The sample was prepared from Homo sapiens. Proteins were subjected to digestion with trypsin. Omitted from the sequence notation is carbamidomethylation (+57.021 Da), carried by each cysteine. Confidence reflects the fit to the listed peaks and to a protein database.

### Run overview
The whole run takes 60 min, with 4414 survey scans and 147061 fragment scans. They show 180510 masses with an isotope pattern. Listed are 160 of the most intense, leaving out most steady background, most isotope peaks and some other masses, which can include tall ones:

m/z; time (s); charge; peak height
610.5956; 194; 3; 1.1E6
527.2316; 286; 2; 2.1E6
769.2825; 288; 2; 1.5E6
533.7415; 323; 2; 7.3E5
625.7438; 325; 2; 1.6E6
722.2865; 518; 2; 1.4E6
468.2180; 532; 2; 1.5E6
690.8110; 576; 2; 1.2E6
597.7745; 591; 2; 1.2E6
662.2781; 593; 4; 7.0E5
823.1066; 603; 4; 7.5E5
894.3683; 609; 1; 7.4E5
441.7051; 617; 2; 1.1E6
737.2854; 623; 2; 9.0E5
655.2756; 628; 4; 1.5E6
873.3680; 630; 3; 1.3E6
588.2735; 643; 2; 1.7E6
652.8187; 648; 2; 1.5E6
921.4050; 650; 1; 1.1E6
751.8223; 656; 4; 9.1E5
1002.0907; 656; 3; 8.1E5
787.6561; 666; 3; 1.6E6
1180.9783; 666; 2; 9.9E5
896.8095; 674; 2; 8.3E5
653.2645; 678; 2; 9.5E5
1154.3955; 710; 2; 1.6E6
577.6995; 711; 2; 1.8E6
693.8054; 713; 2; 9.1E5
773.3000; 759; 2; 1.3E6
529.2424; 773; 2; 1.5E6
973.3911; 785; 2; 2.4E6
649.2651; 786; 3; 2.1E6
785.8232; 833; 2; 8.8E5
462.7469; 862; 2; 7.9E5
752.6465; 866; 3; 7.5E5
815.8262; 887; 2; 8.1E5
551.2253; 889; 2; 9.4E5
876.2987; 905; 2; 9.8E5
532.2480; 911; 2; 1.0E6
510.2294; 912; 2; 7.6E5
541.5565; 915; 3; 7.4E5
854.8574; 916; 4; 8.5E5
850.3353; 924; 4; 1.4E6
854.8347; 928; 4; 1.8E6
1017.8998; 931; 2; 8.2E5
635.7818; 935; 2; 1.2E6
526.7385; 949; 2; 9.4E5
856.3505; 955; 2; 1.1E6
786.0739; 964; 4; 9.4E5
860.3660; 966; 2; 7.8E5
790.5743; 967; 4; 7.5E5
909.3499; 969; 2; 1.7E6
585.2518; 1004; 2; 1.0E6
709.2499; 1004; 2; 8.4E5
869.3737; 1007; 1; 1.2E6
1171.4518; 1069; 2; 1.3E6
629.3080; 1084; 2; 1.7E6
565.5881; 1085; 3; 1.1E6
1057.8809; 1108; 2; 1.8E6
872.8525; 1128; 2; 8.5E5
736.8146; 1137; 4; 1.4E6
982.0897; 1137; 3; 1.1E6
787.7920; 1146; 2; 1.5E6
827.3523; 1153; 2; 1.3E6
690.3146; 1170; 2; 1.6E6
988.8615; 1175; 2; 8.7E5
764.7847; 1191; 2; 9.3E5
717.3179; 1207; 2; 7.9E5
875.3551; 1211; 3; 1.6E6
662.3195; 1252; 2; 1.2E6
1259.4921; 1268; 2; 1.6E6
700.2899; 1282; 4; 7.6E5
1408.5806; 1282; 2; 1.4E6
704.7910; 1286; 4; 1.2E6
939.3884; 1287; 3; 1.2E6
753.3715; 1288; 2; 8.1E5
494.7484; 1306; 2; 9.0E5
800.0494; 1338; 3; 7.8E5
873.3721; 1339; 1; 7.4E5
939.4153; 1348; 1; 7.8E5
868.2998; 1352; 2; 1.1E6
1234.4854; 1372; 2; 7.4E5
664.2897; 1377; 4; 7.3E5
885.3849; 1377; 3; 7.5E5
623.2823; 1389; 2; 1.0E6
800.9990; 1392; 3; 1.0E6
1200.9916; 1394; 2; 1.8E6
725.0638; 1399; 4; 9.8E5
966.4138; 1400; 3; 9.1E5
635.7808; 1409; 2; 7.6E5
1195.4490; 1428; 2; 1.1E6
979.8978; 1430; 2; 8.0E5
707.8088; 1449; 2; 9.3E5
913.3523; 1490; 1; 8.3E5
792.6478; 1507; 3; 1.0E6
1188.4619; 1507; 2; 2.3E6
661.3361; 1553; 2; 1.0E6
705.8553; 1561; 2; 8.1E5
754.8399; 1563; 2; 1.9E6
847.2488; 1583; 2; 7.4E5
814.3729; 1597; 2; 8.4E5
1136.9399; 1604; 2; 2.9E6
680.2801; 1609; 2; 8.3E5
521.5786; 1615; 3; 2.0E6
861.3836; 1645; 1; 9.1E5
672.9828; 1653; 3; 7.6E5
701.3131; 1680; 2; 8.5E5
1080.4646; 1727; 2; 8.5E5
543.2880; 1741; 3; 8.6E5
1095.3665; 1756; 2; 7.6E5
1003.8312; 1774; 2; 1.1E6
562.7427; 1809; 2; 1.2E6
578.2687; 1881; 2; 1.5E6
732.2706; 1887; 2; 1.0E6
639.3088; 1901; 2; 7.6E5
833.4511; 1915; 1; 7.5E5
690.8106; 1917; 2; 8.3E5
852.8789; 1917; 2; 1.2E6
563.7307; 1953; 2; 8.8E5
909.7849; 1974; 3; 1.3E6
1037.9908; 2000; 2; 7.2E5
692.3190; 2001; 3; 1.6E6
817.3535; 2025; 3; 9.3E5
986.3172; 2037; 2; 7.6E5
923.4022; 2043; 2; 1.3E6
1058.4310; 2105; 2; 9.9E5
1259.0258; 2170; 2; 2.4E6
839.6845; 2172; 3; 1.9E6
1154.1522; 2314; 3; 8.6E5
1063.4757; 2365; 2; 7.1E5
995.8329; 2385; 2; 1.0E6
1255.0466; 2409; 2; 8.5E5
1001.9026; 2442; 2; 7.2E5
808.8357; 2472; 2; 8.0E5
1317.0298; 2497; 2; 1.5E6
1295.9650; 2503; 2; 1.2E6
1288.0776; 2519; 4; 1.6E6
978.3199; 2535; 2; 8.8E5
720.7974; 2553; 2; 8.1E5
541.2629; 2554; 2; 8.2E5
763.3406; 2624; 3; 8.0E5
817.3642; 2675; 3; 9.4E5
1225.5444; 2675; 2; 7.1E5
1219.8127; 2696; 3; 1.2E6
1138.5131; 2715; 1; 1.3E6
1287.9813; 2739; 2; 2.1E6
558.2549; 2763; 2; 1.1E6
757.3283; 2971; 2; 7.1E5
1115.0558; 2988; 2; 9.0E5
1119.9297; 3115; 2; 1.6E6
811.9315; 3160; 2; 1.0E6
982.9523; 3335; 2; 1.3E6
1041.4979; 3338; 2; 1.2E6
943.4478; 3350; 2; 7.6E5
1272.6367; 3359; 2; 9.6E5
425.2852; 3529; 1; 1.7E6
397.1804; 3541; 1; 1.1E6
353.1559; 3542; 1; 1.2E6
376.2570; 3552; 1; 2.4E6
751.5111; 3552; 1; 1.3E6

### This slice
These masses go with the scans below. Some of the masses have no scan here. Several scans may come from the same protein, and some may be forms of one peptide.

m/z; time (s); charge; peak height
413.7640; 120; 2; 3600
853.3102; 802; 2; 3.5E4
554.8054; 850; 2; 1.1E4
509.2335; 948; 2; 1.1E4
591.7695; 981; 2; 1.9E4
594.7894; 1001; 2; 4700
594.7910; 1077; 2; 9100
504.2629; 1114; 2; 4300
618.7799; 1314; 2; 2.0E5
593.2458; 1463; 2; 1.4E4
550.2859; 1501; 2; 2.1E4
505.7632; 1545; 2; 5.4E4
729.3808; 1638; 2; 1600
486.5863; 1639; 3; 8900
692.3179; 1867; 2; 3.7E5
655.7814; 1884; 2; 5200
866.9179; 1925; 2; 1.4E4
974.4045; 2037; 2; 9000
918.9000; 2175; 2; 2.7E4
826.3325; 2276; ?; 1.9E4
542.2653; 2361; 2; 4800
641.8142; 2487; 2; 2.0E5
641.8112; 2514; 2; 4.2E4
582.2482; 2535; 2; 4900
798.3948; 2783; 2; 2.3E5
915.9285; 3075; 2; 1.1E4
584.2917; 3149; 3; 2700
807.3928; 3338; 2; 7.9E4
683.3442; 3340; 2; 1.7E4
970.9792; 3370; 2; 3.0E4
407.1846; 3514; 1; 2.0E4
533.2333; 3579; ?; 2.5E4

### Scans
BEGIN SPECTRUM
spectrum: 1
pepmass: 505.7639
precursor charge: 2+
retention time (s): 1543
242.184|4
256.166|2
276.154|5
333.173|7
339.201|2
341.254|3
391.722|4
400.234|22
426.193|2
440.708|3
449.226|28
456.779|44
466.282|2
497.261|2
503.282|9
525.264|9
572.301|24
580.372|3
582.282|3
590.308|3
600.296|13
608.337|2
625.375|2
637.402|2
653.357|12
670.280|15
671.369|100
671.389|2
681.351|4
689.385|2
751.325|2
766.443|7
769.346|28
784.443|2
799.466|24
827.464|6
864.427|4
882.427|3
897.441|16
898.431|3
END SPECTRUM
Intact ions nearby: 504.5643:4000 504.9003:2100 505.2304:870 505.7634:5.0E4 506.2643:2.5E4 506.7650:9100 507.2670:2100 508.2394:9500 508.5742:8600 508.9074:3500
Assigned peaks:
242.184,b2
276.154,y2
333.173,y3
341.254,b3
400.234,y8-H3PO4 2+
440.708,y8-NH3 2+
449.226,y8 2+
456.779,parent-H3PO4 2+
497.261,parent-NH3 2+
503.282,y5
572.301,y6-H3PO4
580.372,b6-H3PO4
637.402,b7-H3PO4
670.280,y6
671.369,y7-H3PO4
751.325,y7-H2O
766.443,b8-H3PO4
769.346,y7
799.466,y8-H3PO4
864.427,b8
897.441,y8
Best match: IKVS[+79.9663]GLGEK 99%
Protein: Filamin-A (FLNA, P21333)

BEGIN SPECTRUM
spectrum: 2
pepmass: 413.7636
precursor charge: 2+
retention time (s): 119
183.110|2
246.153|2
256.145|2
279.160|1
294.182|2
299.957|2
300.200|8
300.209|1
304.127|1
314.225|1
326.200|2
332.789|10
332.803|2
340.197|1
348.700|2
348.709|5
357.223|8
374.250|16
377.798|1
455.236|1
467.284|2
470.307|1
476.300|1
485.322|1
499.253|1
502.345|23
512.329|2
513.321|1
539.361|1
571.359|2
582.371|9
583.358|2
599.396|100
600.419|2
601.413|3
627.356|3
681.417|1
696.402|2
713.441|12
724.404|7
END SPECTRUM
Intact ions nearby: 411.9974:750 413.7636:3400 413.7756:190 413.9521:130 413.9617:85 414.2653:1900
Assigned peaks:
246.153,y2
300.200,y5 2+
340.197,internal NPK
348.709,y6-NH3 2+
357.223,y6 2+
374.250,y3
485.322,y4-NH3
502.345,y4
582.371,y5-NH3
599.396,y5
696.402,y6-NH3
713.441,y6
Best match: LNPKKAR 90%
Protein: Filamin-A (FLNA, P21333) (or a close relative)

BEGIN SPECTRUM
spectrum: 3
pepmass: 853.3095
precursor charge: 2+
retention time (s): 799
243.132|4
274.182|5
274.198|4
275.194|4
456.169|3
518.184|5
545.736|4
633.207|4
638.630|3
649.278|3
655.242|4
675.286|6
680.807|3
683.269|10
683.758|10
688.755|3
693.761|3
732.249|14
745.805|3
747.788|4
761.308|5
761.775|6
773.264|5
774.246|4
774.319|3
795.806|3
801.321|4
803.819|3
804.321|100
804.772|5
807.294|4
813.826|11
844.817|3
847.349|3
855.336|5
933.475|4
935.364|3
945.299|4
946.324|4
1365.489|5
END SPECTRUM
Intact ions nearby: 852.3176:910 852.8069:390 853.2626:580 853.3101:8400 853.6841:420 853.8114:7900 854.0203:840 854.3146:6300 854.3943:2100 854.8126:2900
Assigned peaks:
243.132,b2
274.182,y2
518.184,b4
545.736,y10-H3PO4 2+
633.207,b5
675.286,y6-H3PO4
683.269,y12-H3PO4 2+
732.249,y12 2+
747.788,y13-H3PO4 2+
761.308,b6
773.264,y6
801.321,b7-NH3
804.321,parent-H3PO4 2+
847.349,y8-H3PO4
945.299,y8
1365.489,y12-H3PO4
Best match: IECDDKGDGS[+79.9663]CDVR 99%
Protein: Filamin-A (FLNA, P21333) (or a close relative)

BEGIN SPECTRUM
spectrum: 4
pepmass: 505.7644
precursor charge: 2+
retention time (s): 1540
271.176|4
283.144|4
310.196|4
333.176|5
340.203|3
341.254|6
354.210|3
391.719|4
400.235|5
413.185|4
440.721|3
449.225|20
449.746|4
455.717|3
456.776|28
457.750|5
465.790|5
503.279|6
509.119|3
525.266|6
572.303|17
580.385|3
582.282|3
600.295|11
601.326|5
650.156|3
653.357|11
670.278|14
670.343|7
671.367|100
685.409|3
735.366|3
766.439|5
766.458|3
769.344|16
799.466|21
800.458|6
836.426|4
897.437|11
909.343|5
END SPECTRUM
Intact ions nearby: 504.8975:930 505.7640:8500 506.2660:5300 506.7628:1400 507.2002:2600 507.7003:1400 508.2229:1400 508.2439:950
Same precursor as scan 1 and at about the same time. Shared peaks include scan 1's b3, y3, y5, y6, y7, y8 and y8 2+.
Assigned peaks:
283.144,b5 2+
333.176,y3
341.254,b3
400.235,y8-H3PO4 2+
449.225,y8 2+
456.776,parent-H3PO4 2+
503.279,y5
572.303,y6-H3PO4
580.385,b6-H3PO4
670.278,y6
671.367,y7-H3PO4
735.366,b7
766.439,b8-H3PO4
769.344,y7
799.466,y8-H3PO4
897.437,y8
Best match: IKVS[+79.9663]GLGEK 99%
Protein: Filamin-A (FLNA, P21333)

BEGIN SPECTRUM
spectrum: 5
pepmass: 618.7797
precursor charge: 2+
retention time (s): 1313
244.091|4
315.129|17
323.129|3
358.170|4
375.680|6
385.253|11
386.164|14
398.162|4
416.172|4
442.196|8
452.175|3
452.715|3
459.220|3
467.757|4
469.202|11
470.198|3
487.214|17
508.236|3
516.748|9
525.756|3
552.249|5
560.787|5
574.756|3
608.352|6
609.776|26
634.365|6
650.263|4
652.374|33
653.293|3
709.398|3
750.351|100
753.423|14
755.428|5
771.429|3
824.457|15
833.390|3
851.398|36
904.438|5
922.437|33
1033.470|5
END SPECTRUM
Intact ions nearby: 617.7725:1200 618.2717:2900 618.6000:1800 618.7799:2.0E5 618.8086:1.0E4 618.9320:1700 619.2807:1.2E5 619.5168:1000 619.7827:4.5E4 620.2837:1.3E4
Assigned peaks:
244.091,internal DQ
315.129,b3
358.170,a4
375.680,y6 2+
385.253,y3
386.164,b4
452.715,y8-H2O 2+
459.220,a5
469.202,b5-H2O
487.214,b5
516.748,y9-H2O 2+
525.756,y9 2+
552.249,y4
574.756,y10-NH3 2+
609.776,parent-H2O 2+
652.374,y6-H3PO4
653.293,y5
750.351,y6
753.423,y7-H3PO4
824.457,y8-H3PO4
833.390,y7-H2O
851.398,y7
904.438,y8-H2O
922.437,y8
1033.470,y9-NH3
Best match: ADQATPTS[+79.9663]PIR 98%
Protein: Filamin-A (FLNA, P21333)

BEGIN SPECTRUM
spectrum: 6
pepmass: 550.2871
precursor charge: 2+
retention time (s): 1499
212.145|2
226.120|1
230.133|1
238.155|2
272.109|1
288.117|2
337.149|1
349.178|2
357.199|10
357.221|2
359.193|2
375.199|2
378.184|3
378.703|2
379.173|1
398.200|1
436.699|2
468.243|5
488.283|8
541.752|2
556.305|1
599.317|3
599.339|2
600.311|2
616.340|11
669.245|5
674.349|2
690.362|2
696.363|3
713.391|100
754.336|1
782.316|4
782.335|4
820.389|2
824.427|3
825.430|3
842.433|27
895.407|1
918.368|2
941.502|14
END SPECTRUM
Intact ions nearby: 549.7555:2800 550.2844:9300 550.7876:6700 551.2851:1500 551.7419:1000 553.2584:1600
Assigned peaks:
226.120,internal PQ
357.199,y6 2+
375.199,y3
468.243,internal EPQL
488.283,y4
599.317,y5-NH3
616.340,y5
696.363,y6-NH3
713.391,y6
824.427,y7-H2O
842.433,y7
941.502,y8
Best match: GTVEPQLEAR 98%
Protein: Filamin-A (FLNA, P21333)

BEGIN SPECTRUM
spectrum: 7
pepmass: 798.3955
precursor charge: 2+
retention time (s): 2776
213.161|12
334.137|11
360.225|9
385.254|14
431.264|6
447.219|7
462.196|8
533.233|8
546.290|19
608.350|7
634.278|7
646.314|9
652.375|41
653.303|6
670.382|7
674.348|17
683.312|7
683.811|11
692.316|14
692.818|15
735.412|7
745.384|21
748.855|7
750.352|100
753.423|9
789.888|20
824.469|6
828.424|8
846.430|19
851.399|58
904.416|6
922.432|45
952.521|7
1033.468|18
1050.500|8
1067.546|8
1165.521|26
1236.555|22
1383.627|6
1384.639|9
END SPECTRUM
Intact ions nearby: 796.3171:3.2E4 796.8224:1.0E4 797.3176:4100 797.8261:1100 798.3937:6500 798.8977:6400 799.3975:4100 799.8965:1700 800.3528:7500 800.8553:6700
Against scan 5, this peptide measures about 359.23 Da heavier. Recurring here: that scan's y3, y5, y6, y7 and y8. Moved by the same mass: that scan's b3 to 674.348 (b6 here), b4 to 745.384 (b7 here), b5 to 846.430 (b8 here).
Assigned peaks:
213.161,b2
334.137,internal FAD
360.225,b3
385.254,y3
431.264,b4
447.219,internal LFAD
462.196,internal FADQ
546.290,b5
652.375,y6-H3PO4
653.303,y5
674.348,b6
683.312,y12-H2O 2+
683.811,y12-H2O 2+ isotope
692.316,y12 2+
692.818,y12 2+ isotope
745.384,b7
748.855,y13 2+
750.352,y6
753.423,y7-H3PO4
828.424,b8-H2O
846.430,b8
851.399,y7
922.432,y8
952.521,y9-H3PO4
1033.468,y9-NH3
1050.500,y9
1067.546,y10-H3PO4
1165.521,y10
1236.555,y11
1383.627,y12
1384.639,y12 isotope
Best match: VLFADQATPTS[+79.9663]PIR 90%; VLFADQATPT[+79.9663]SPIR 5%
Protein: Filamin-A (FLNA, P21333)

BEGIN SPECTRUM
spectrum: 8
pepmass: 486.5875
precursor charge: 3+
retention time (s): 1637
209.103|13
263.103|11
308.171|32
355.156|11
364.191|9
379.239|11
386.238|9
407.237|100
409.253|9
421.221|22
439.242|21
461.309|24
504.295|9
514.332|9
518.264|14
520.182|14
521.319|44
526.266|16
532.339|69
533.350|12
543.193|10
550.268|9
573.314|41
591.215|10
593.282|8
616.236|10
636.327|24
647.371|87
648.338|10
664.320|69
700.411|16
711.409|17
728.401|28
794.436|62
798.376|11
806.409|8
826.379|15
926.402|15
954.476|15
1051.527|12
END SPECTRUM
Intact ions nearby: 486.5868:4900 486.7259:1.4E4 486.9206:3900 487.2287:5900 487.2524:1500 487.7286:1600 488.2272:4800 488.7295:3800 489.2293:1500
Assigned peaks:
209.103,b2
263.103,internal FD
308.171,b3
386.238,internal ASKV
407.237,b4
461.309,y4
504.295,b5
514.332,y5-H2O
520.182,internal PCFD
526.266,y9 2+
532.339,y5
636.327,a6
647.371,y6
664.320,b6
794.436,y7
926.402,b8
954.476,y8
1051.527,y9
Best match: AHVVPCFDASKVK 99%
Protein: Filamin-A (FLNA, P21333)

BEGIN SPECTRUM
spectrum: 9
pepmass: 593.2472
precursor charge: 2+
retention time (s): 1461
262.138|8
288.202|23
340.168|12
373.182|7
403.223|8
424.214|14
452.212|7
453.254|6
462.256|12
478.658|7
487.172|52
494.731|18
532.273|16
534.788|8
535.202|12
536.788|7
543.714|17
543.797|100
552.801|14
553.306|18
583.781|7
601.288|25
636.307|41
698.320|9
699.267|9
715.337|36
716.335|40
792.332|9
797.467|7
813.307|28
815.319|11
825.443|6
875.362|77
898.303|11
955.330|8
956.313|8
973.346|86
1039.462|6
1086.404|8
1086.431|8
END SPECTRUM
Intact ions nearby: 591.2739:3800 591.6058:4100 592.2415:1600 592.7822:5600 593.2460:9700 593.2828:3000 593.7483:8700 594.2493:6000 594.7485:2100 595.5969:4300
Assigned peaks:
288.202,y2
403.223,y3
478.658,y7-NH3 2+
487.172,y7 2+
494.731,y8-H3PO4 2+
532.273,y4
535.202,y8-NH3 2+
543.714,y8 2+
601.288,y5-H3PO4
699.267,y5
715.337,y6-H3PO4
813.307,y6
875.362,y7-H3PO4
898.303,b7
955.330,y7-H2O
956.313,y7-NH3
973.346,y7
1086.431,y8
Best match: VLCNS[+79.9663]EDIR 99%
Protein: Filamin-A (FLNA, P21333)

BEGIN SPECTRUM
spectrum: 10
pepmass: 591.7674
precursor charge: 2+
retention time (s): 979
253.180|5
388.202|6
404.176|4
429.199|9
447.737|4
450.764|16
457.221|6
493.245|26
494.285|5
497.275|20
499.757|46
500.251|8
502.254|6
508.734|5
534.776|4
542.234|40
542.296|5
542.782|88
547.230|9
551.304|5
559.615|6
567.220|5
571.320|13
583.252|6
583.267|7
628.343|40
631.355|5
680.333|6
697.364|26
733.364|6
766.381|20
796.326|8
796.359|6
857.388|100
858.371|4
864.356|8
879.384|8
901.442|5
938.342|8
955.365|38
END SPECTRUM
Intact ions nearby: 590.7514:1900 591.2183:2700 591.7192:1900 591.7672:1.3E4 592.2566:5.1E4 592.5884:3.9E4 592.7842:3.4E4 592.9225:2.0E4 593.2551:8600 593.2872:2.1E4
Assigned peaks:
388.202,b3
429.199,y8-H3PO4 2+
457.221,b4-H3PO4
493.245,y9-H3PO4 2+
542.234,y9 2+
542.782,parent-H3PO4 2+
571.320,y5
583.252,parent-NH3 2+
628.343,y6
697.364,y7-H3PO4
857.388,y8-H3PO4
879.384,b8
938.342,y8-NH3
955.365,y8
Best match: VKCS[+79.9663]GPGLER 99%
Protein: Filamin-A (FLNA, P21333)

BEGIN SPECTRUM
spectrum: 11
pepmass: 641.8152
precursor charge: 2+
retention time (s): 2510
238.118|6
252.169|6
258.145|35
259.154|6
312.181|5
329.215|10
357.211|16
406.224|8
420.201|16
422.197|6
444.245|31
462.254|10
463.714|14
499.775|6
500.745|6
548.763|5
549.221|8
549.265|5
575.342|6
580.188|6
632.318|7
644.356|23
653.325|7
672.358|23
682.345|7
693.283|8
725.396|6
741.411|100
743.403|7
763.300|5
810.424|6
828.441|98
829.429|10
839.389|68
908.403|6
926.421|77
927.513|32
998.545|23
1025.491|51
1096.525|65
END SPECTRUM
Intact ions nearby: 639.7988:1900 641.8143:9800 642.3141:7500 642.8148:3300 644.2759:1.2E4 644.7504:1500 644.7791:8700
Assigned peaks:
258.145,b3
329.215,y3-H2O
357.211,b4
420.201,y7 2+
444.245,b5
462.254,y4
463.714,y8 2+
499.775,y10-H3PO4 2+
548.763,y10 2+
549.265,y10 2+ isotope
575.342,y5
644.356,y6-H3PO4
693.283,internal PS[+79.9663]LDLS
741.411,y7-H3PO4
828.441,y8-H3PO4
839.389,y7
908.403,y8-H2O
926.421,y8
927.513,y9-H3PO4
998.545,y10-H3PO4
1025.491,y9
1096.525,y10
Best match: SVAVSPS[+79.9663]LDLSK 99%
Protein: Filamin-A (FLNA, P21333)

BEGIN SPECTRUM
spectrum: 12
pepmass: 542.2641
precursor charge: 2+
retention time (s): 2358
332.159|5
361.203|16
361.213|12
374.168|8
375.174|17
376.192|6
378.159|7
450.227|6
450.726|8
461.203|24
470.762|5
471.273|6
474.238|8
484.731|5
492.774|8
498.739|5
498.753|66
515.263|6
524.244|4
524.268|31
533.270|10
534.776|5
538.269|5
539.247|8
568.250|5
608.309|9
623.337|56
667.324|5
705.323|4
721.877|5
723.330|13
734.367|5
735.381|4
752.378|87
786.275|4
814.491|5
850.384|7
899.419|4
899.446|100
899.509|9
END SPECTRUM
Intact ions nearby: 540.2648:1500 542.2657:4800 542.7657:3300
Assigned peaks:
332.159,b3
374.168,internal PFE
450.227,y7 2+
461.203,b4
498.753,y8 2+
524.268,y4
539.247,internal FEVY
623.337,y5
705.323,b6-H2O
723.330,b6
734.367,y6-H2O
752.378,y6
899.446,y7
Best match: SPFEVYVDK 99%
Protein: Filamin-A (FLNA, P21333)

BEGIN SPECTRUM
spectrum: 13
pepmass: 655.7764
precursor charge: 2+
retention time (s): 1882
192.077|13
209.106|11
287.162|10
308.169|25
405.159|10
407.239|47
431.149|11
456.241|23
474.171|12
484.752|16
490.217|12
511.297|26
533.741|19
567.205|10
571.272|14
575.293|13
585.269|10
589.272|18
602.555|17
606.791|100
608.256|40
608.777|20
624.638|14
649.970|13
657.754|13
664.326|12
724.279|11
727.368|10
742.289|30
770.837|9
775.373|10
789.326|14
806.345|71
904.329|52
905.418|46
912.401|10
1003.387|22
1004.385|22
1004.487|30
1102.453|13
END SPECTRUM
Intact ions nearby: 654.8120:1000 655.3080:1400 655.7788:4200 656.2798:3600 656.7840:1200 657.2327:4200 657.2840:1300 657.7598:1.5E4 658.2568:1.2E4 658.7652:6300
Relative to scan 8, the neutral mass is about 147.20 Da lighter. Shared peaks include that scan's b2, b3, b4 and b6. Moved by the same mass: that scan's y9 to 904.329 (y7 here).
Assigned peaks:
209.106,b2
308.169,b3
405.159,internal PCF
407.239,b4
490.217,b9-H2O 2+
533.741,b10-H3PO4 2+
571.272,y10-H3PO4 2+
606.791,parent-H3PO4 2+
664.326,b6
806.345,y7-H3PO4
904.329,y7
905.418,y8-H3PO4
1003.387,y8
1004.385,y8 isotope
1004.487,y9-H3PO4
1102.453,y9
Best match: AHVVPCFDAS[+79.9663]K 99%
Protein: Filamin-A (FLNA, P21333)

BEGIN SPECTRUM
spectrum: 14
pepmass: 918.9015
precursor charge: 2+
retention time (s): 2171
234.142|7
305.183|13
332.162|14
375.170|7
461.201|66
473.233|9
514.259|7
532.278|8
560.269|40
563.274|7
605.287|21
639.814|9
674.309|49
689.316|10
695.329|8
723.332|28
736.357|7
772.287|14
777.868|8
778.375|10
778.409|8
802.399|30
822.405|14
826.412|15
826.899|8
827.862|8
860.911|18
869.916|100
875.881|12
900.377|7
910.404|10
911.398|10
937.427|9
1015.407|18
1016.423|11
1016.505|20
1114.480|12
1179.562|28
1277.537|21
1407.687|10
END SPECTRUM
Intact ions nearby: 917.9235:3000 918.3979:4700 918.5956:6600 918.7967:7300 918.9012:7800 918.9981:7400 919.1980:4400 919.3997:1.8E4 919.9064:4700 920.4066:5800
Compared with scan 12, this peptide measures about 753.27 Da heavier. The peaks in common include that scan's b3, b4 and b6. Moved by the same mass: scan 12's y4 to 1277.537 (y11 here).
Assigned peaks:
234.142,y2
305.183,y3
332.162,b3
461.201,b4
532.278,a5
560.269,b5
605.287,y6
639.814,y12-H3PO4 2+
674.309,y7-H3PO4
723.332,b6
772.287,y7
777.868,y14-H3PO4 2+
778.375,y14-H3PO4 2+ isotope
802.399,y8-H3PO4
822.405,b7
826.412,y15-H3PO4 2+
869.916,parent-H3PO4 2+
900.377,y8
910.404,parent-NH3 2+
937.427,b8
1015.407,y9
1016.505,y10-H3PO4
1114.480,y10
1179.562,y11-H3PO4
1277.537,y11
1407.687,y13-H3PO4
Best match: SPFEVYVDKS[+79.9663]QGDASK 98%
Protein: Filamin-A (FLNA, P21333)

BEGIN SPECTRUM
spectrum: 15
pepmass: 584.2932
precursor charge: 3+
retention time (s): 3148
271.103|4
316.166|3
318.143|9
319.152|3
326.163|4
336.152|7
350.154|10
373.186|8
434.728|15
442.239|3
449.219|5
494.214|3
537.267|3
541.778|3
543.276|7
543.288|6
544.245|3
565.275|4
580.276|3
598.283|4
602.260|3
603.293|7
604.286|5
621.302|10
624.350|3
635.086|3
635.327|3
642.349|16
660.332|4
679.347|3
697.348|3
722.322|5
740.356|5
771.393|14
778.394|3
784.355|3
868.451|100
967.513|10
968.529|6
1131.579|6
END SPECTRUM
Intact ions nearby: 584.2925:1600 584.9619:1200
Assigned peaks:
318.143,b3-H2O
336.152,b3
373.186,internal SVW
434.728,y8 2+
442.239,y4
449.219,internal VWY
543.288,y5
603.293,b5-H2O
621.302,b5
624.350,y6-H2O
642.349,y6
771.393,y7
784.355,b6
868.451,y8
967.513,y9
Best match: TFSVWYVPEVTGTHK 99%
Protein: Filamin-A (FLNA, P21333)

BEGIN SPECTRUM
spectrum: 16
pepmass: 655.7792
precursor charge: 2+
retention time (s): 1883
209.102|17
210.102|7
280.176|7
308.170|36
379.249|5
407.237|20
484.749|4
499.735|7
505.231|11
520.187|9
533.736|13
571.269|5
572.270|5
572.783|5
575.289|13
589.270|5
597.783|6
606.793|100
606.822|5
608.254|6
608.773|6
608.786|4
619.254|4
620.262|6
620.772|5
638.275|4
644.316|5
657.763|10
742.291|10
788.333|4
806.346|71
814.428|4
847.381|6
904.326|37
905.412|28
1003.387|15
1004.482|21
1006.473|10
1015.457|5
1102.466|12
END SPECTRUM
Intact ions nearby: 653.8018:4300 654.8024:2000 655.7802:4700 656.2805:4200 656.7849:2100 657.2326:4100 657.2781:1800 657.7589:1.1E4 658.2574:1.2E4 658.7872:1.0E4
The same precursor as scan 13 and at about the same time. The peaks in common include that scan's b2, b3, b4, y7, y8 and y9.
Assigned peaks:
209.102,b2
280.176,a3
308.170,b3
407.237,b4
520.187,internal PCFD
533.736,b10-H3PO4 2+
571.269,y10-H3PO4 2+
606.793,parent-H3PO4 2+
620.262,y10 2+
806.346,y7-H3PO4
904.326,y7
905.412,y8-H3PO4
1003.387,y8
1004.482,y9-H3PO4
1102.466,y9
Best match: AHVVPCFDAS[+79.9663]K 99%
Protein: Filamin-A (FLNA, P21333)

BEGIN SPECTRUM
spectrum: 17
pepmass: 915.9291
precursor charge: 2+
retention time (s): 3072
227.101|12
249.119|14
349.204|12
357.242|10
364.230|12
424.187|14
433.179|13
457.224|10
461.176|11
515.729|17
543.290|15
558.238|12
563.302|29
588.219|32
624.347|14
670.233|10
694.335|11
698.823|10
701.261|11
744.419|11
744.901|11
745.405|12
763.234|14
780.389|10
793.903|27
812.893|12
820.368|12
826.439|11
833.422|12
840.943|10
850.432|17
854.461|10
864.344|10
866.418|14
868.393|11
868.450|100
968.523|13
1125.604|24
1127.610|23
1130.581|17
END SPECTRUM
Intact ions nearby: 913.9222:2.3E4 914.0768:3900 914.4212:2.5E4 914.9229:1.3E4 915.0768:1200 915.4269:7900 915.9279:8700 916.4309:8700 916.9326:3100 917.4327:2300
Compared with scan 15, this peptide measures about 79.99 Da heavier. Shared peaks include scan 15's y5 and y8. Moved by the same mass: that scan's b6 to 864.344.
Assigned peaks:
249.119,b2
543.290,y5
624.347,y6-H2O
701.261,b5
850.432,y8-H2O
864.344,b6
868.450,y8
1130.581,y10
Best match: TFS[+79.9663]VWYVPEVTGTHK 60%; T[+79.9663]FSVWYVPEVTGTHK 25%; other 15%
Protein: Filamin-A (FLNA, P21333)

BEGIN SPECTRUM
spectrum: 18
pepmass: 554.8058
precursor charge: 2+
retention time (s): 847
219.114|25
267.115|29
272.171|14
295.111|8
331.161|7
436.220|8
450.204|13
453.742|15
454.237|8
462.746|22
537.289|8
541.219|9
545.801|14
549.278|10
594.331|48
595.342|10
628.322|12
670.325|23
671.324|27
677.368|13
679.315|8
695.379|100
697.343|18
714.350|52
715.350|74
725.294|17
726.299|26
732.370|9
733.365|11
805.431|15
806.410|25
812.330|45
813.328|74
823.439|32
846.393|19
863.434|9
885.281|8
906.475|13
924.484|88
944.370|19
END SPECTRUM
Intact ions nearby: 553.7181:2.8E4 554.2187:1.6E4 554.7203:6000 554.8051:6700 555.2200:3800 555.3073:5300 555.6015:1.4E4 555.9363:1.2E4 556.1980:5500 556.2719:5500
Assigned peaks:
331.161,internal TQT
453.742,y9-H2O 2+
454.237,y9-NH3 2+
462.746,y9 2+
545.801,parent-H2O 2+
594.331,y6
677.368,y7-H2O
695.379,y7
805.431,y8-H2O
806.410,y8-NH3
823.439,y8
863.434,b9
906.475,y9-H2O
924.484,y9
Best match: ALTQTGGPHVK 99%
Protein: Filamin-A (FLNA, P21333)

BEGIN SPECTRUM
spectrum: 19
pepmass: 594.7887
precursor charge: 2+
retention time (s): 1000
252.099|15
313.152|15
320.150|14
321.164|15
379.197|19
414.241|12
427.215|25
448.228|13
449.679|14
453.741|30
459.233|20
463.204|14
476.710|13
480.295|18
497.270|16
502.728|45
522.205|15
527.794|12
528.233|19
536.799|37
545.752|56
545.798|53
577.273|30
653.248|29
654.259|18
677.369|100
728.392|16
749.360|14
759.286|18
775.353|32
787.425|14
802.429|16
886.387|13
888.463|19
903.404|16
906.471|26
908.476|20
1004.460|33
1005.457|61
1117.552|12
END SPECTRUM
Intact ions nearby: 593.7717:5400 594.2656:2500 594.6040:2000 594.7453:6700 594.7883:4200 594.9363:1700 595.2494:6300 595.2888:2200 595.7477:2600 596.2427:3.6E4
Relative to scan 18, the neutral mass is about 79.97 Da heavier. Shifted by that mass, divided by the ion's charge: scan 18's y7 to 775.353, y8 to 903.404, y9 to 1004.460, y9 2+ to 502.728.
Assigned peaks:
414.241,b4
453.741,y9-H3PO4 2+
463.204,b9-H2O 2+
480.295,y4
497.270,b5-H3PO4
502.728,y9 2+
545.798,parent-H3PO4 2+
677.369,y7-H3PO4
775.353,y7
886.387,y8-NH3
903.404,y8
906.471,y9-H3PO4
1004.460,y9
1117.552,y10
Best match: ALTQT[+79.9663]GGPHVK 99%
Protein: Filamin-A (FLNA, P21333)

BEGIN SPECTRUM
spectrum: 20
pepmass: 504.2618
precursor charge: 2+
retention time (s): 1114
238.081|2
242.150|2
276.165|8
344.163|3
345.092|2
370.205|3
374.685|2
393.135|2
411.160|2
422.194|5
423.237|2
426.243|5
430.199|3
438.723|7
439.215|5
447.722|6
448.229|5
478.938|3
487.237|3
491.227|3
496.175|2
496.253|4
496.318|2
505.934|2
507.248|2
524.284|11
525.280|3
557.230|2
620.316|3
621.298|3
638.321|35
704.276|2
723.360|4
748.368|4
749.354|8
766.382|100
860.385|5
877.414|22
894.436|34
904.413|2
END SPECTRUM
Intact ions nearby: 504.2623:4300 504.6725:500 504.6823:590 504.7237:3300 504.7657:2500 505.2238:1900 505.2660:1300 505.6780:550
Assigned peaks:
242.150,b2
276.165,y2
370.205,b3
374.685,y6-H2O 2+
423.237,y3
438.723,y7-H2O 2+
439.215,y7-NH3 2+
447.722,y7 2+
507.248,y4-NH3
524.284,y4
620.316,y5-H2O
621.298,y5-NH3
638.321,y5
748.368,y6-H2O
749.354,y6-NH3
766.382,y6
877.414,y7-NH3
894.436,y7
Best match: IQQNTFTR 98%
Protein: Filamin-A (FLNA, P21333) (or a close relative)

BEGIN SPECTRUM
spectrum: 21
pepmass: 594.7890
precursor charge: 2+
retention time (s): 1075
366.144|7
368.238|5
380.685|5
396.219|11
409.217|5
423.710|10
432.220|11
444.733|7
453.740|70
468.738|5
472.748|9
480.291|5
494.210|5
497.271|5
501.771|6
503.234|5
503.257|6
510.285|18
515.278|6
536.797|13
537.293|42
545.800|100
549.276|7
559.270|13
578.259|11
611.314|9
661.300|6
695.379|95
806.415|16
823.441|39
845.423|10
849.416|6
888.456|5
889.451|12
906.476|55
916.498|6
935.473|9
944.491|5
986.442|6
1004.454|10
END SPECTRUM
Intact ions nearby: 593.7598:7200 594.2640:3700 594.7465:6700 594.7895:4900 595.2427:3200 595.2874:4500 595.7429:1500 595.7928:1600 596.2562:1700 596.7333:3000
Against scan 18, this peptide measures about 79.97 Da heavier. Shared peaks include that scan's y7 and y8. Moved by the same mass: scan 18's y9 to 1004.454.
Assigned peaks:
366.144,b3
396.219,b4-H3PO4
453.740,y9-H3PO4 2+
472.748,b10-H3PO4 2+
480.291,y4
494.210,b4
497.271,b5-H3PO4
510.285,y10-H3PO4 2+
545.800,parent-H3PO4 2+
559.270,y10 2+
611.314,b7-H3PO4
695.379,y7
806.415,y8-NH3
823.441,y8
845.423,b9-H3PO4
906.476,y9-H3PO4
944.491,b10-H3PO4
986.442,y9-H2O
1004.454,y9
Best match: ALT[+79.9663]QTGGPHVK 99%
Protein: Filamin-A (FLNA, P21333)

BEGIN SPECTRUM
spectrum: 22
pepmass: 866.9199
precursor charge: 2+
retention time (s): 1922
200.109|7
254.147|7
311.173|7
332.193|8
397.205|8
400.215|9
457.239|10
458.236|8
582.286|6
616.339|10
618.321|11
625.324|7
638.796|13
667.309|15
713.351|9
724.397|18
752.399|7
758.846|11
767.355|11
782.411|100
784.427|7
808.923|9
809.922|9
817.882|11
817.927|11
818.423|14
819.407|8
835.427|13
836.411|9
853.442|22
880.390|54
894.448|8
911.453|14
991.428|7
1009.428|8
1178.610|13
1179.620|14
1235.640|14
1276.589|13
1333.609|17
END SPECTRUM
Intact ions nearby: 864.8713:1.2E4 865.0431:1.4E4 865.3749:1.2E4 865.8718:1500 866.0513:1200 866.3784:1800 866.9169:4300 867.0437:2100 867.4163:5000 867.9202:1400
Assigned peaks:
254.147,b3-H2O
332.193,y3
397.205,internal PGLE
400.215,b4
457.239,b5
616.339,y6
618.321,y13-H3PO4 2+
638.796,y12 2+
667.309,y13 2+
724.397,b8
782.411,y8-H3PO4
817.927,parent-H3PO4 2+
818.423,parent-H3PO4 2+ isotope
835.427,b9-H2O
836.411,b9-NH3
853.442,b9
880.390,y8
911.453,y9-H3PO4
991.428,y9-H2O
1009.428,y9
1178.610,y12-H3PO4
1179.620,y12-H3PO4 isotope
1235.640,y13-H3PO4
1276.589,y12
1333.609,y13
Best match: VTAQGPGLEPS[+79.9663]GNIANK 90%
Protein: Filamin-A (FLNA, P21333)

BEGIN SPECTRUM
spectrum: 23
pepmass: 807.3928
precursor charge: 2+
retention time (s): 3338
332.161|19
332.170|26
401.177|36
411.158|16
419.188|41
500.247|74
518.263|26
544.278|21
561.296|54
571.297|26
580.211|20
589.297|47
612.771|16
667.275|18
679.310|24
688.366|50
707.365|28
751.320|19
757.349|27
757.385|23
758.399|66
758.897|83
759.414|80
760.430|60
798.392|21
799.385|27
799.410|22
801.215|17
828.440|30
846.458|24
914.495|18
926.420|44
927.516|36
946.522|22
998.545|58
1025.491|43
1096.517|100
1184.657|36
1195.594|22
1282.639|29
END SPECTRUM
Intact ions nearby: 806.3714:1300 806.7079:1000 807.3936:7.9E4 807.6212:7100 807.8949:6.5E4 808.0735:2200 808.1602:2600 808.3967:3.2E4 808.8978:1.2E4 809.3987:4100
Relative to scan 11, this peptide measures about 331.16 Da heavier. Recurring here: that scan's y8, y9 and y10. Shifted by that mass: that scan's b3 to 589.297 (b6 here), b4 to 688.366 (b7 here).
Assigned peaks:
332.161,b3
401.177,b4-H2O
419.188,b4
500.247,b5-H2O
518.263,b5
589.297,b6
688.366,b7
757.385,b8-H3PO4
758.399,parent-H3PO4 2+
758.897,parent-H3PO4 2+ isotope
759.414,y7
798.392,parent-H2O 2+
828.440,y8-H3PO4
926.420,y8
927.516,y9-H3PO4
998.545,y10-H3PO4
1025.491,y9
1096.517,y10
1184.657,y12-H3PO4
1195.594,y11
1282.639,y12
Best match: SPFSVAVS[+79.9663]PSLDLSK 90%
Protein: Filamin-A (FLNA, P21333)

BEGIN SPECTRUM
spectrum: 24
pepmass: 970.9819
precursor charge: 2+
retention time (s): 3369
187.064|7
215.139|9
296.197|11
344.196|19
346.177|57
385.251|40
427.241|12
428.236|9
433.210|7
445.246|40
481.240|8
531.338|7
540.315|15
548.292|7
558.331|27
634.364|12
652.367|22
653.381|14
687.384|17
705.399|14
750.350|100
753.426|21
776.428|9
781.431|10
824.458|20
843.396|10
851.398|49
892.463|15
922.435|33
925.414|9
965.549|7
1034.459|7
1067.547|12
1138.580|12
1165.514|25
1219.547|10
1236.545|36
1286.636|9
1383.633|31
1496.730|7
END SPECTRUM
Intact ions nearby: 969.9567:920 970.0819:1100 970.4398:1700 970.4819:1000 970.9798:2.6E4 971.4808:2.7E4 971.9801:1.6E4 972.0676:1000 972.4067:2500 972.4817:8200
Compared with scan 7, this peptide measures about 345.17 Da heavier. The peaks in common include scan 7's y3, y6, y7, y8, y10, y11 and y12. Shifted by that mass: scan 7's b2 to 558.331 (b5 here), b3 to 705.399 (b6 here), b4 to 776.428 (b7 here).
Assigned peaks:
215.139,b2
344.196,internal IMV
346.177,b3
385.251,y3
427.241,b4-H2O
445.246,b4
540.315,b5-H2O
558.331,b5
652.367,y6-H3PO4
687.384,b6-H2O
705.399,b6
750.350,y6
753.426,y7-H3PO4
776.428,b7
824.458,y8-H3PO4
851.398,y7
922.435,y8
1067.547,y10-H3PO4
1138.580,y11-H3PO4
1165.514,y10
1219.547,y11-NH3
1236.545,y11
1383.633,y12
1496.730,y13
Best match: TIMVLFADQATPTS[+79.9663]PIR 95%
Protein: Filamin-A (FLNA, P21333)

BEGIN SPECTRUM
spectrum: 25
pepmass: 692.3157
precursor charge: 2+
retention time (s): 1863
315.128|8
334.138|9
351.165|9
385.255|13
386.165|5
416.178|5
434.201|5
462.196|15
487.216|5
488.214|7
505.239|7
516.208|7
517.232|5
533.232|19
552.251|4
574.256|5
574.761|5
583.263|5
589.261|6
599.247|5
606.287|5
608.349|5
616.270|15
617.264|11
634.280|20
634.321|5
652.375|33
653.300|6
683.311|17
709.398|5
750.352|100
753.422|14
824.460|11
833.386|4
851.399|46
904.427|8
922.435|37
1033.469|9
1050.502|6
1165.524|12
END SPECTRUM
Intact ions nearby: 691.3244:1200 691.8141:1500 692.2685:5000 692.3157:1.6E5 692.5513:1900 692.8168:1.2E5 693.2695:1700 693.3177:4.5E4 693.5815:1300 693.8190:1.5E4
Relative to scan 5, the neutral mass is about 147.07 Da heavier. The peaks in common include that scan's y3, y4, y5, y6, y7 and y8. Shifted by that mass: that scan's b3 to 462.196 (b4 here), b4 to 533.232 (b5 here), b5 to 634.280 (b6 here).
Assigned peaks:
315.128,internal ADQ
334.138,b3
385.255,y3
386.165,internal ADQA
416.178,internal DQAT
434.201,a4
462.196,b4
505.239,a5
516.208,b5-NH3
517.232,y9-NH3 2+
533.232,b5
552.251,y4
574.256,y10-H2O 2+
574.761,y10-H2O 2+ isotope
583.263,y10 2+
606.287,a6
616.270,b6-H2O
634.280,b6
652.375,y6-H3PO4
653.300,y5
683.311,parent-H2O 2+
750.352,y6
753.422,y7-H3PO4
824.460,y8-H3PO4
833.386,y7-H2O
851.399,y7
904.427,y8-H2O
922.435,y8
1033.469,y9-NH3
1050.502,y9
1165.524,y10
Best match: FADQATPTS[+79.9663]PIR 98%
Protein: Filamin-A (FLNA, P21333)

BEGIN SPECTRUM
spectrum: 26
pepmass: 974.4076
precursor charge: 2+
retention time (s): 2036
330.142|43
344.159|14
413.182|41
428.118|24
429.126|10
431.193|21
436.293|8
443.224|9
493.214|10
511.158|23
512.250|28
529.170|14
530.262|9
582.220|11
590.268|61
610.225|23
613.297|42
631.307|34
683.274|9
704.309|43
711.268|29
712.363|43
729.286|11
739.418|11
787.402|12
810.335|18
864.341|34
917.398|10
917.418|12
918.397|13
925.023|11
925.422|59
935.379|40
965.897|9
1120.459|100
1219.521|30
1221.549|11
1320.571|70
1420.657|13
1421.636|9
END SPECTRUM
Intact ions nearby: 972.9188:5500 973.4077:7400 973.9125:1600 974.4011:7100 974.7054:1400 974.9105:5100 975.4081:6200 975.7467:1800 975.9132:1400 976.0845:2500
Assigned peaks:
330.142,b3-H3PO4
428.118,b3
431.193,b4-H3PO4
493.214,y4
511.158,b4-H2O
529.170,b4
530.262,b5-H3PO4
590.268,y5
610.225,b5-H2O
631.307,b6-H3PO4
704.309,y6
711.268,b6-H2O
729.286,b6
787.402,b8-H3PO4
810.335,b7-H2O
864.341,y7
925.422,parent-H3PO4 2+
935.379,y8
965.897,parent-NH3 2+
1120.459,y10
1219.521,y11
1320.571,y12
Best match: S[+79.9663]PYTVTVGQACNPSACR 95%
Protein: Filamin-A (FLNA, P21333)

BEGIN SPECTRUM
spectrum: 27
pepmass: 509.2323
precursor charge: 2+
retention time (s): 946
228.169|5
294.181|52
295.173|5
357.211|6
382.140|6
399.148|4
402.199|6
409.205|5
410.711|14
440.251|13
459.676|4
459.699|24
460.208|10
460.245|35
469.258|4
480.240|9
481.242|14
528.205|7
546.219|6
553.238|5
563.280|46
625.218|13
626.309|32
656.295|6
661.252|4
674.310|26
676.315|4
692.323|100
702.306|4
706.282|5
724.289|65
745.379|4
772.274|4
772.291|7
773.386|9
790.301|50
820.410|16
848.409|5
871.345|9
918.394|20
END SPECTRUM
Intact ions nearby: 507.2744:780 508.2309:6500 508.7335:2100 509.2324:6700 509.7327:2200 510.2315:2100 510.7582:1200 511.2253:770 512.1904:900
Assigned peaks:
228.169,b2
294.181,y2
357.211,b3
409.205,y3
410.711,y7-H3PO4 2+
440.251,b4-H3PO4
459.699,y7 2+
460.245,parent-H3PO4 2+
480.240,y4
563.280,y5-H3PO4
626.309,b6-H3PO4
661.252,y5
692.323,y6-H3PO4
706.282,b6-H2O
724.289,b6
772.291,y6-H2O
773.386,b7-H3PO4
790.301,y6
820.410,y7-H3PO4
871.345,b7
918.394,y7
Best match: VKET[+79.9663]ADFK 99%
Protein: Filamin-A (FLNA, P21333)

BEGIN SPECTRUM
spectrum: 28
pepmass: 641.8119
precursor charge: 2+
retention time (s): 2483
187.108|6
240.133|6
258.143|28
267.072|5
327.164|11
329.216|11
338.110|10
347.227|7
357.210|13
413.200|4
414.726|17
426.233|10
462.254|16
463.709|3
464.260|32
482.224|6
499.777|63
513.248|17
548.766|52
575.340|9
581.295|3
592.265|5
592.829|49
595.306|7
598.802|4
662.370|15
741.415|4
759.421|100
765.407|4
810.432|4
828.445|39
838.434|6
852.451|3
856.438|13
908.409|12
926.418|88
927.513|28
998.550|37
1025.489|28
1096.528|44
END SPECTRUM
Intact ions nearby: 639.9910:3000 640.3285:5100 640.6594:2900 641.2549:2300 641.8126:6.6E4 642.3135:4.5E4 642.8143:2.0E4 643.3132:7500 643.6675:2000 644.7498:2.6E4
Same precursor as scan 11 and at about the same time. A modification may sit on another residue here, which would move the fragments between the two sites. Shared peaks include that scan's b4, y4, y5, y8, y8 2+, y9, y10 and y10 2+.
Assigned peaks:
187.108,b2
240.133,b3-H2O
258.143,b3
267.072,internal VS[+79.9663]
329.216,y3-H2O
338.110,internal AVS[+79.9663]
347.227,y3
357.210,b4
413.200,internal PSLD
414.726,y8-H3PO4 2+
426.233,b5-H3PO4
462.254,y4
463.709,y8 2+
464.260,y9-H3PO4 2+
499.777,y10-H3PO4 2+
513.248,y9 2+
548.766,y10 2+
575.340,y5
592.829,parent-H3PO4 2+
662.370,y6
741.415,y7-H2O
759.421,y7
828.445,y8-H3PO4
838.434,b9-H3PO4
908.409,y8-H2O
926.418,y8
927.513,y9-H3PO4
998.550,y10-H3PO4
1025.489,y9
1096.528,y10
Best match: SVAVS[+79.9663]PSLDLSK 99%
Protein: Filamin-A (FLNA, P21333)

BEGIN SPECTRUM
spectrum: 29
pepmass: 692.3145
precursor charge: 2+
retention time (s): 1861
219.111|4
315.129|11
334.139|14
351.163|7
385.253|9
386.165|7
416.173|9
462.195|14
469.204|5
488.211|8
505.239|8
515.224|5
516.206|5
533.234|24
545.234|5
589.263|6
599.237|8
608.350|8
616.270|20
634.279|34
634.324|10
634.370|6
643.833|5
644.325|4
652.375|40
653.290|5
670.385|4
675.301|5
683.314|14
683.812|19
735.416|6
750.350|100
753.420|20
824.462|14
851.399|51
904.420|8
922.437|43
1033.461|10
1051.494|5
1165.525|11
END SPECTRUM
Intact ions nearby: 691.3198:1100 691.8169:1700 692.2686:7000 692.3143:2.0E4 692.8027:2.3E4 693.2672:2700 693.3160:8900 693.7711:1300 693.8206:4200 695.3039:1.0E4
The same precursor as scan 25 and at about the same time. The peaks in common include that scan's b5, b6, y3, y5, y6, y7, y8 and y10.
Assigned peaks:
219.111,b2
315.129,internal ADQ
334.139,b3
385.253,y3
386.165,internal ADQA
416.173,internal DQAT
462.195,b4
505.239,a5
515.224,b5-H2O
516.206,b5-NH3
533.234,b5
616.270,b6-H2O
634.279,b6
652.375,y6-H3PO4
653.290,y5
683.314,parent-H2O 2+
683.812,parent-NH3 2+
750.350,y6
753.420,y7-H3PO4
824.462,y8-H3PO4
851.399,y7
904.420,y8-H2O
922.437,y8
1033.461,y9-NH3
1165.525,y10
Best match: FADQATPTS[+79.9663]PIR 90%; FADQATPT[+79.9663]SPIR 10%
Protein: Filamin-A (FLNA, P21333)

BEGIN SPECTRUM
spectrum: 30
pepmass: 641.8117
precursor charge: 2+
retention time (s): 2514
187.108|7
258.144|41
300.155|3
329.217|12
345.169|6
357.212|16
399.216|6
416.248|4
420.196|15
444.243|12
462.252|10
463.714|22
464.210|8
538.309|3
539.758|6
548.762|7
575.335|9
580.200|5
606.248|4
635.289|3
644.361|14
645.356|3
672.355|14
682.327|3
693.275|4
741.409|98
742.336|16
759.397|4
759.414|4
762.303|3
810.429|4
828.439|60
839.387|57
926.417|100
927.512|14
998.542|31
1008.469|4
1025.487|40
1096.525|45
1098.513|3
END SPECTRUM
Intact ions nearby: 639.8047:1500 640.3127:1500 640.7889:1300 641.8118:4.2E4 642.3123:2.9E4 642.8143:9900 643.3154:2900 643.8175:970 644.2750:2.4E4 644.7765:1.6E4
Same precursor as scan 28. A modification may sit on another residue here, which would move the fragments between the two sites. Shared peaks include scan 28's b4, y4, y5, y8, y8 2+, y9, y10 and y10 2+.
Assigned peaks:
187.108,b2
258.144,b3
329.217,y3-H2O
357.212,b4
416.248,a5
420.196,y7 2+
444.243,b5
462.252,y4
463.714,y8 2+
539.758,y10-H2O 2+
548.762,y10 2+
575.335,y5
606.248,internal PS[+79.9663]LDL
644.361,y6-H3PO4
741.409,y7-H3PO4
742.336,y6
828.439,y8-H3PO4
839.387,y7
926.417,y8
927.512,y9-H3PO4
998.542,y10-H3PO4
1008.469,y9-NH3
1025.487,y9
1096.525,y10
Best match: SVAVSPS[+79.9663]LDLSK 99%
Protein: Filamin-A (FLNA, P21333)

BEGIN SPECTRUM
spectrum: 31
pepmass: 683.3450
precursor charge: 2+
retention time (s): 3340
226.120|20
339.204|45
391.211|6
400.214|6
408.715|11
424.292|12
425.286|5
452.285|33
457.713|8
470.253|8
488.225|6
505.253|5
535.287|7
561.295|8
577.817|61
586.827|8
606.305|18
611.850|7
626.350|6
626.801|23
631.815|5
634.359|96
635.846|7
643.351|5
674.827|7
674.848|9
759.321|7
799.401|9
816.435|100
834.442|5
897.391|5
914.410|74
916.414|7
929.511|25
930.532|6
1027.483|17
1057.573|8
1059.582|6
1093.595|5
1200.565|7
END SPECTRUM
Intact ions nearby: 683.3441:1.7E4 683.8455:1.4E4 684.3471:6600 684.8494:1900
Assigned peaks:
226.120,internal PQ
339.204,b3
391.211,y3-H3PO4
408.715,y7-H3PO4 2+
424.292,a4
452.285,b4
457.713,y7 2+
505.253,y4-H3PO4
577.817,y10-H3PO4 2+
606.305,y5-H3PO4
626.801,y10 2+
634.359,parent-H3PO4 2+
674.827,parent-NH3 2+
816.435,y7-H3PO4
897.391,y7-NH3
914.410,y7
929.511,y8-H3PO4
1027.483,y8
1057.573,y9-H3PO4
1093.595,b10-H3PO4
Best match: LPQLPITNFS[+79.9663]R 95%
Protein: Filamin-A (FLNA, P21333)

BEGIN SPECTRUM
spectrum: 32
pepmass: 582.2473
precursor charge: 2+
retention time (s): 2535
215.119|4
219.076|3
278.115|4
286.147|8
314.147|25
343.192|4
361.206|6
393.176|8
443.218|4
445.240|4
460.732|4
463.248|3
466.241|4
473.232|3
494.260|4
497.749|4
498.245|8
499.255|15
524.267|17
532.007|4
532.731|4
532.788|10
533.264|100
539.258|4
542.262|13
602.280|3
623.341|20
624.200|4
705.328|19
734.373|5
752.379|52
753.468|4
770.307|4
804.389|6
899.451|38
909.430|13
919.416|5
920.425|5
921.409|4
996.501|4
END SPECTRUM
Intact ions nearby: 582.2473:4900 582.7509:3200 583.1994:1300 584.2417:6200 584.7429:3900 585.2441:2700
Compared with scan 12, this peptide measures about 79.97 Da heavier. Shared peaks include that scan's y4, y5, y6 and y7.
Assigned peaks:
314.147,b3-H3PO4
343.192,y3-H2O
361.206,y3
524.267,y4
533.264,parent-H3PO4 2+
542.262,b5-H3PO4
623.341,y5
705.328,b6-H3PO4
734.373,y6-H2O
752.379,y6
804.389,b7-H3PO4
899.451,y7
919.416,b8-H3PO4
920.425,b8-H3PO4 isotope
996.501,y8
Best match: S[+79.9663]PFEVYVDK 99%
Protein: Filamin-A (FLNA, P21333)

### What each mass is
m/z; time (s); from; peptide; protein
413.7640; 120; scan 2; LNPKKAR; FLNA (or a close relative)
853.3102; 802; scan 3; IECDDKGDGS[+79.9663]CDVR; FLNA (or a close relative)
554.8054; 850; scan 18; ALTQTGGPHVK; FLNA
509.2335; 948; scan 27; VKET[+79.9663]ADFK; FLNA
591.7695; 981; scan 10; VKCS[+79.9663]GPGLER; FLNA
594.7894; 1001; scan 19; ALTQT[+79.9663]GGPHVK; FLNA
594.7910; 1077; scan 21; ALT[+79.9663]QTGGPHVK; FLNA
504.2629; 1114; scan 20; IQQNTFTR; FLNA (or a close relative)
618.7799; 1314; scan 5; ADQATPTS[+79.9663]PIR; FLNA
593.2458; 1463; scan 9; VLCNS[+79.9663]EDIR; FLNA
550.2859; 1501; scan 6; GTVEPQLEAR; FLNA
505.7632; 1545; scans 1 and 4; IKVS[+79.9663]GLGEK; FLNA
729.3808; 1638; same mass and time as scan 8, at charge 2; AHVVPCFDASKVK; FLNA
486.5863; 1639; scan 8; AHVVPCFDASKVK; FLNA
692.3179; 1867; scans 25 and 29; FADQATPTS[+79.9663]PIR; FLNA
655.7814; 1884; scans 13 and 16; AHVVPCFDAS[+79.9663]K; FLNA
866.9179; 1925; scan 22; VTAQGPGLEPS[+79.9663]GNIANK; FLNA
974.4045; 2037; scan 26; S[+79.9663]PYTVTVGQACNPSACR; FLNA
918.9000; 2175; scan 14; SPFEVYVDKS[+79.9663]QGDASK; FLNA
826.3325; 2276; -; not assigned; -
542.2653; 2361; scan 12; SPFEVYVDK; FLNA
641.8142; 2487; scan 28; SVAVS[+79.9663]PSLDLSK; FLNA
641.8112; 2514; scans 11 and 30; SVAVSPS[+79.9663]LDLSK; FLNA
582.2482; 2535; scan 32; S[+79.9663]PFEVYVDK; FLNA
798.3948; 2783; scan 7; VLFADQATPTS[+79.9663]PIR (site uncertain); FLNA
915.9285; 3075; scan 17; TFS[+79.9663]VWYVPEVTGTHK (site uncertain); FLNA
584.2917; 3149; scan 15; TFSVWYVPEVTGTHK; FLNA
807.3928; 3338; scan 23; SPFSVAVS[+79.9663]PSLDLSK; FLNA
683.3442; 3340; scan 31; LPQLPITNFS[+79.9663]R; FLNA
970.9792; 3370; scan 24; TIMVLFADQATPTS[+79.9663]PIR; FLNA
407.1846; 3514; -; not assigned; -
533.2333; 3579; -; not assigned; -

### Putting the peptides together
- Scans 1, 2, 3, 4, 5, 6, 7, 8, 9, 10, 11, 12, 13, 14, 15, 16, 17, 18, 19, 20, 21, 22, 23, 24, 25, 26, 27, 28, 29, 30, 31 and 32: 23 peptides of Filamin-A (FLNA, P21333). These scans cover residues 44-51, 180-190, 279-285, 341-355, 368-400, 428-437, 468-484, 497-504, 621-634, 647-655, 847-863, 959-982, 1152-1172 and 1284-1294 of its 2647 residues. 3 of the peptides could also come from a close relative.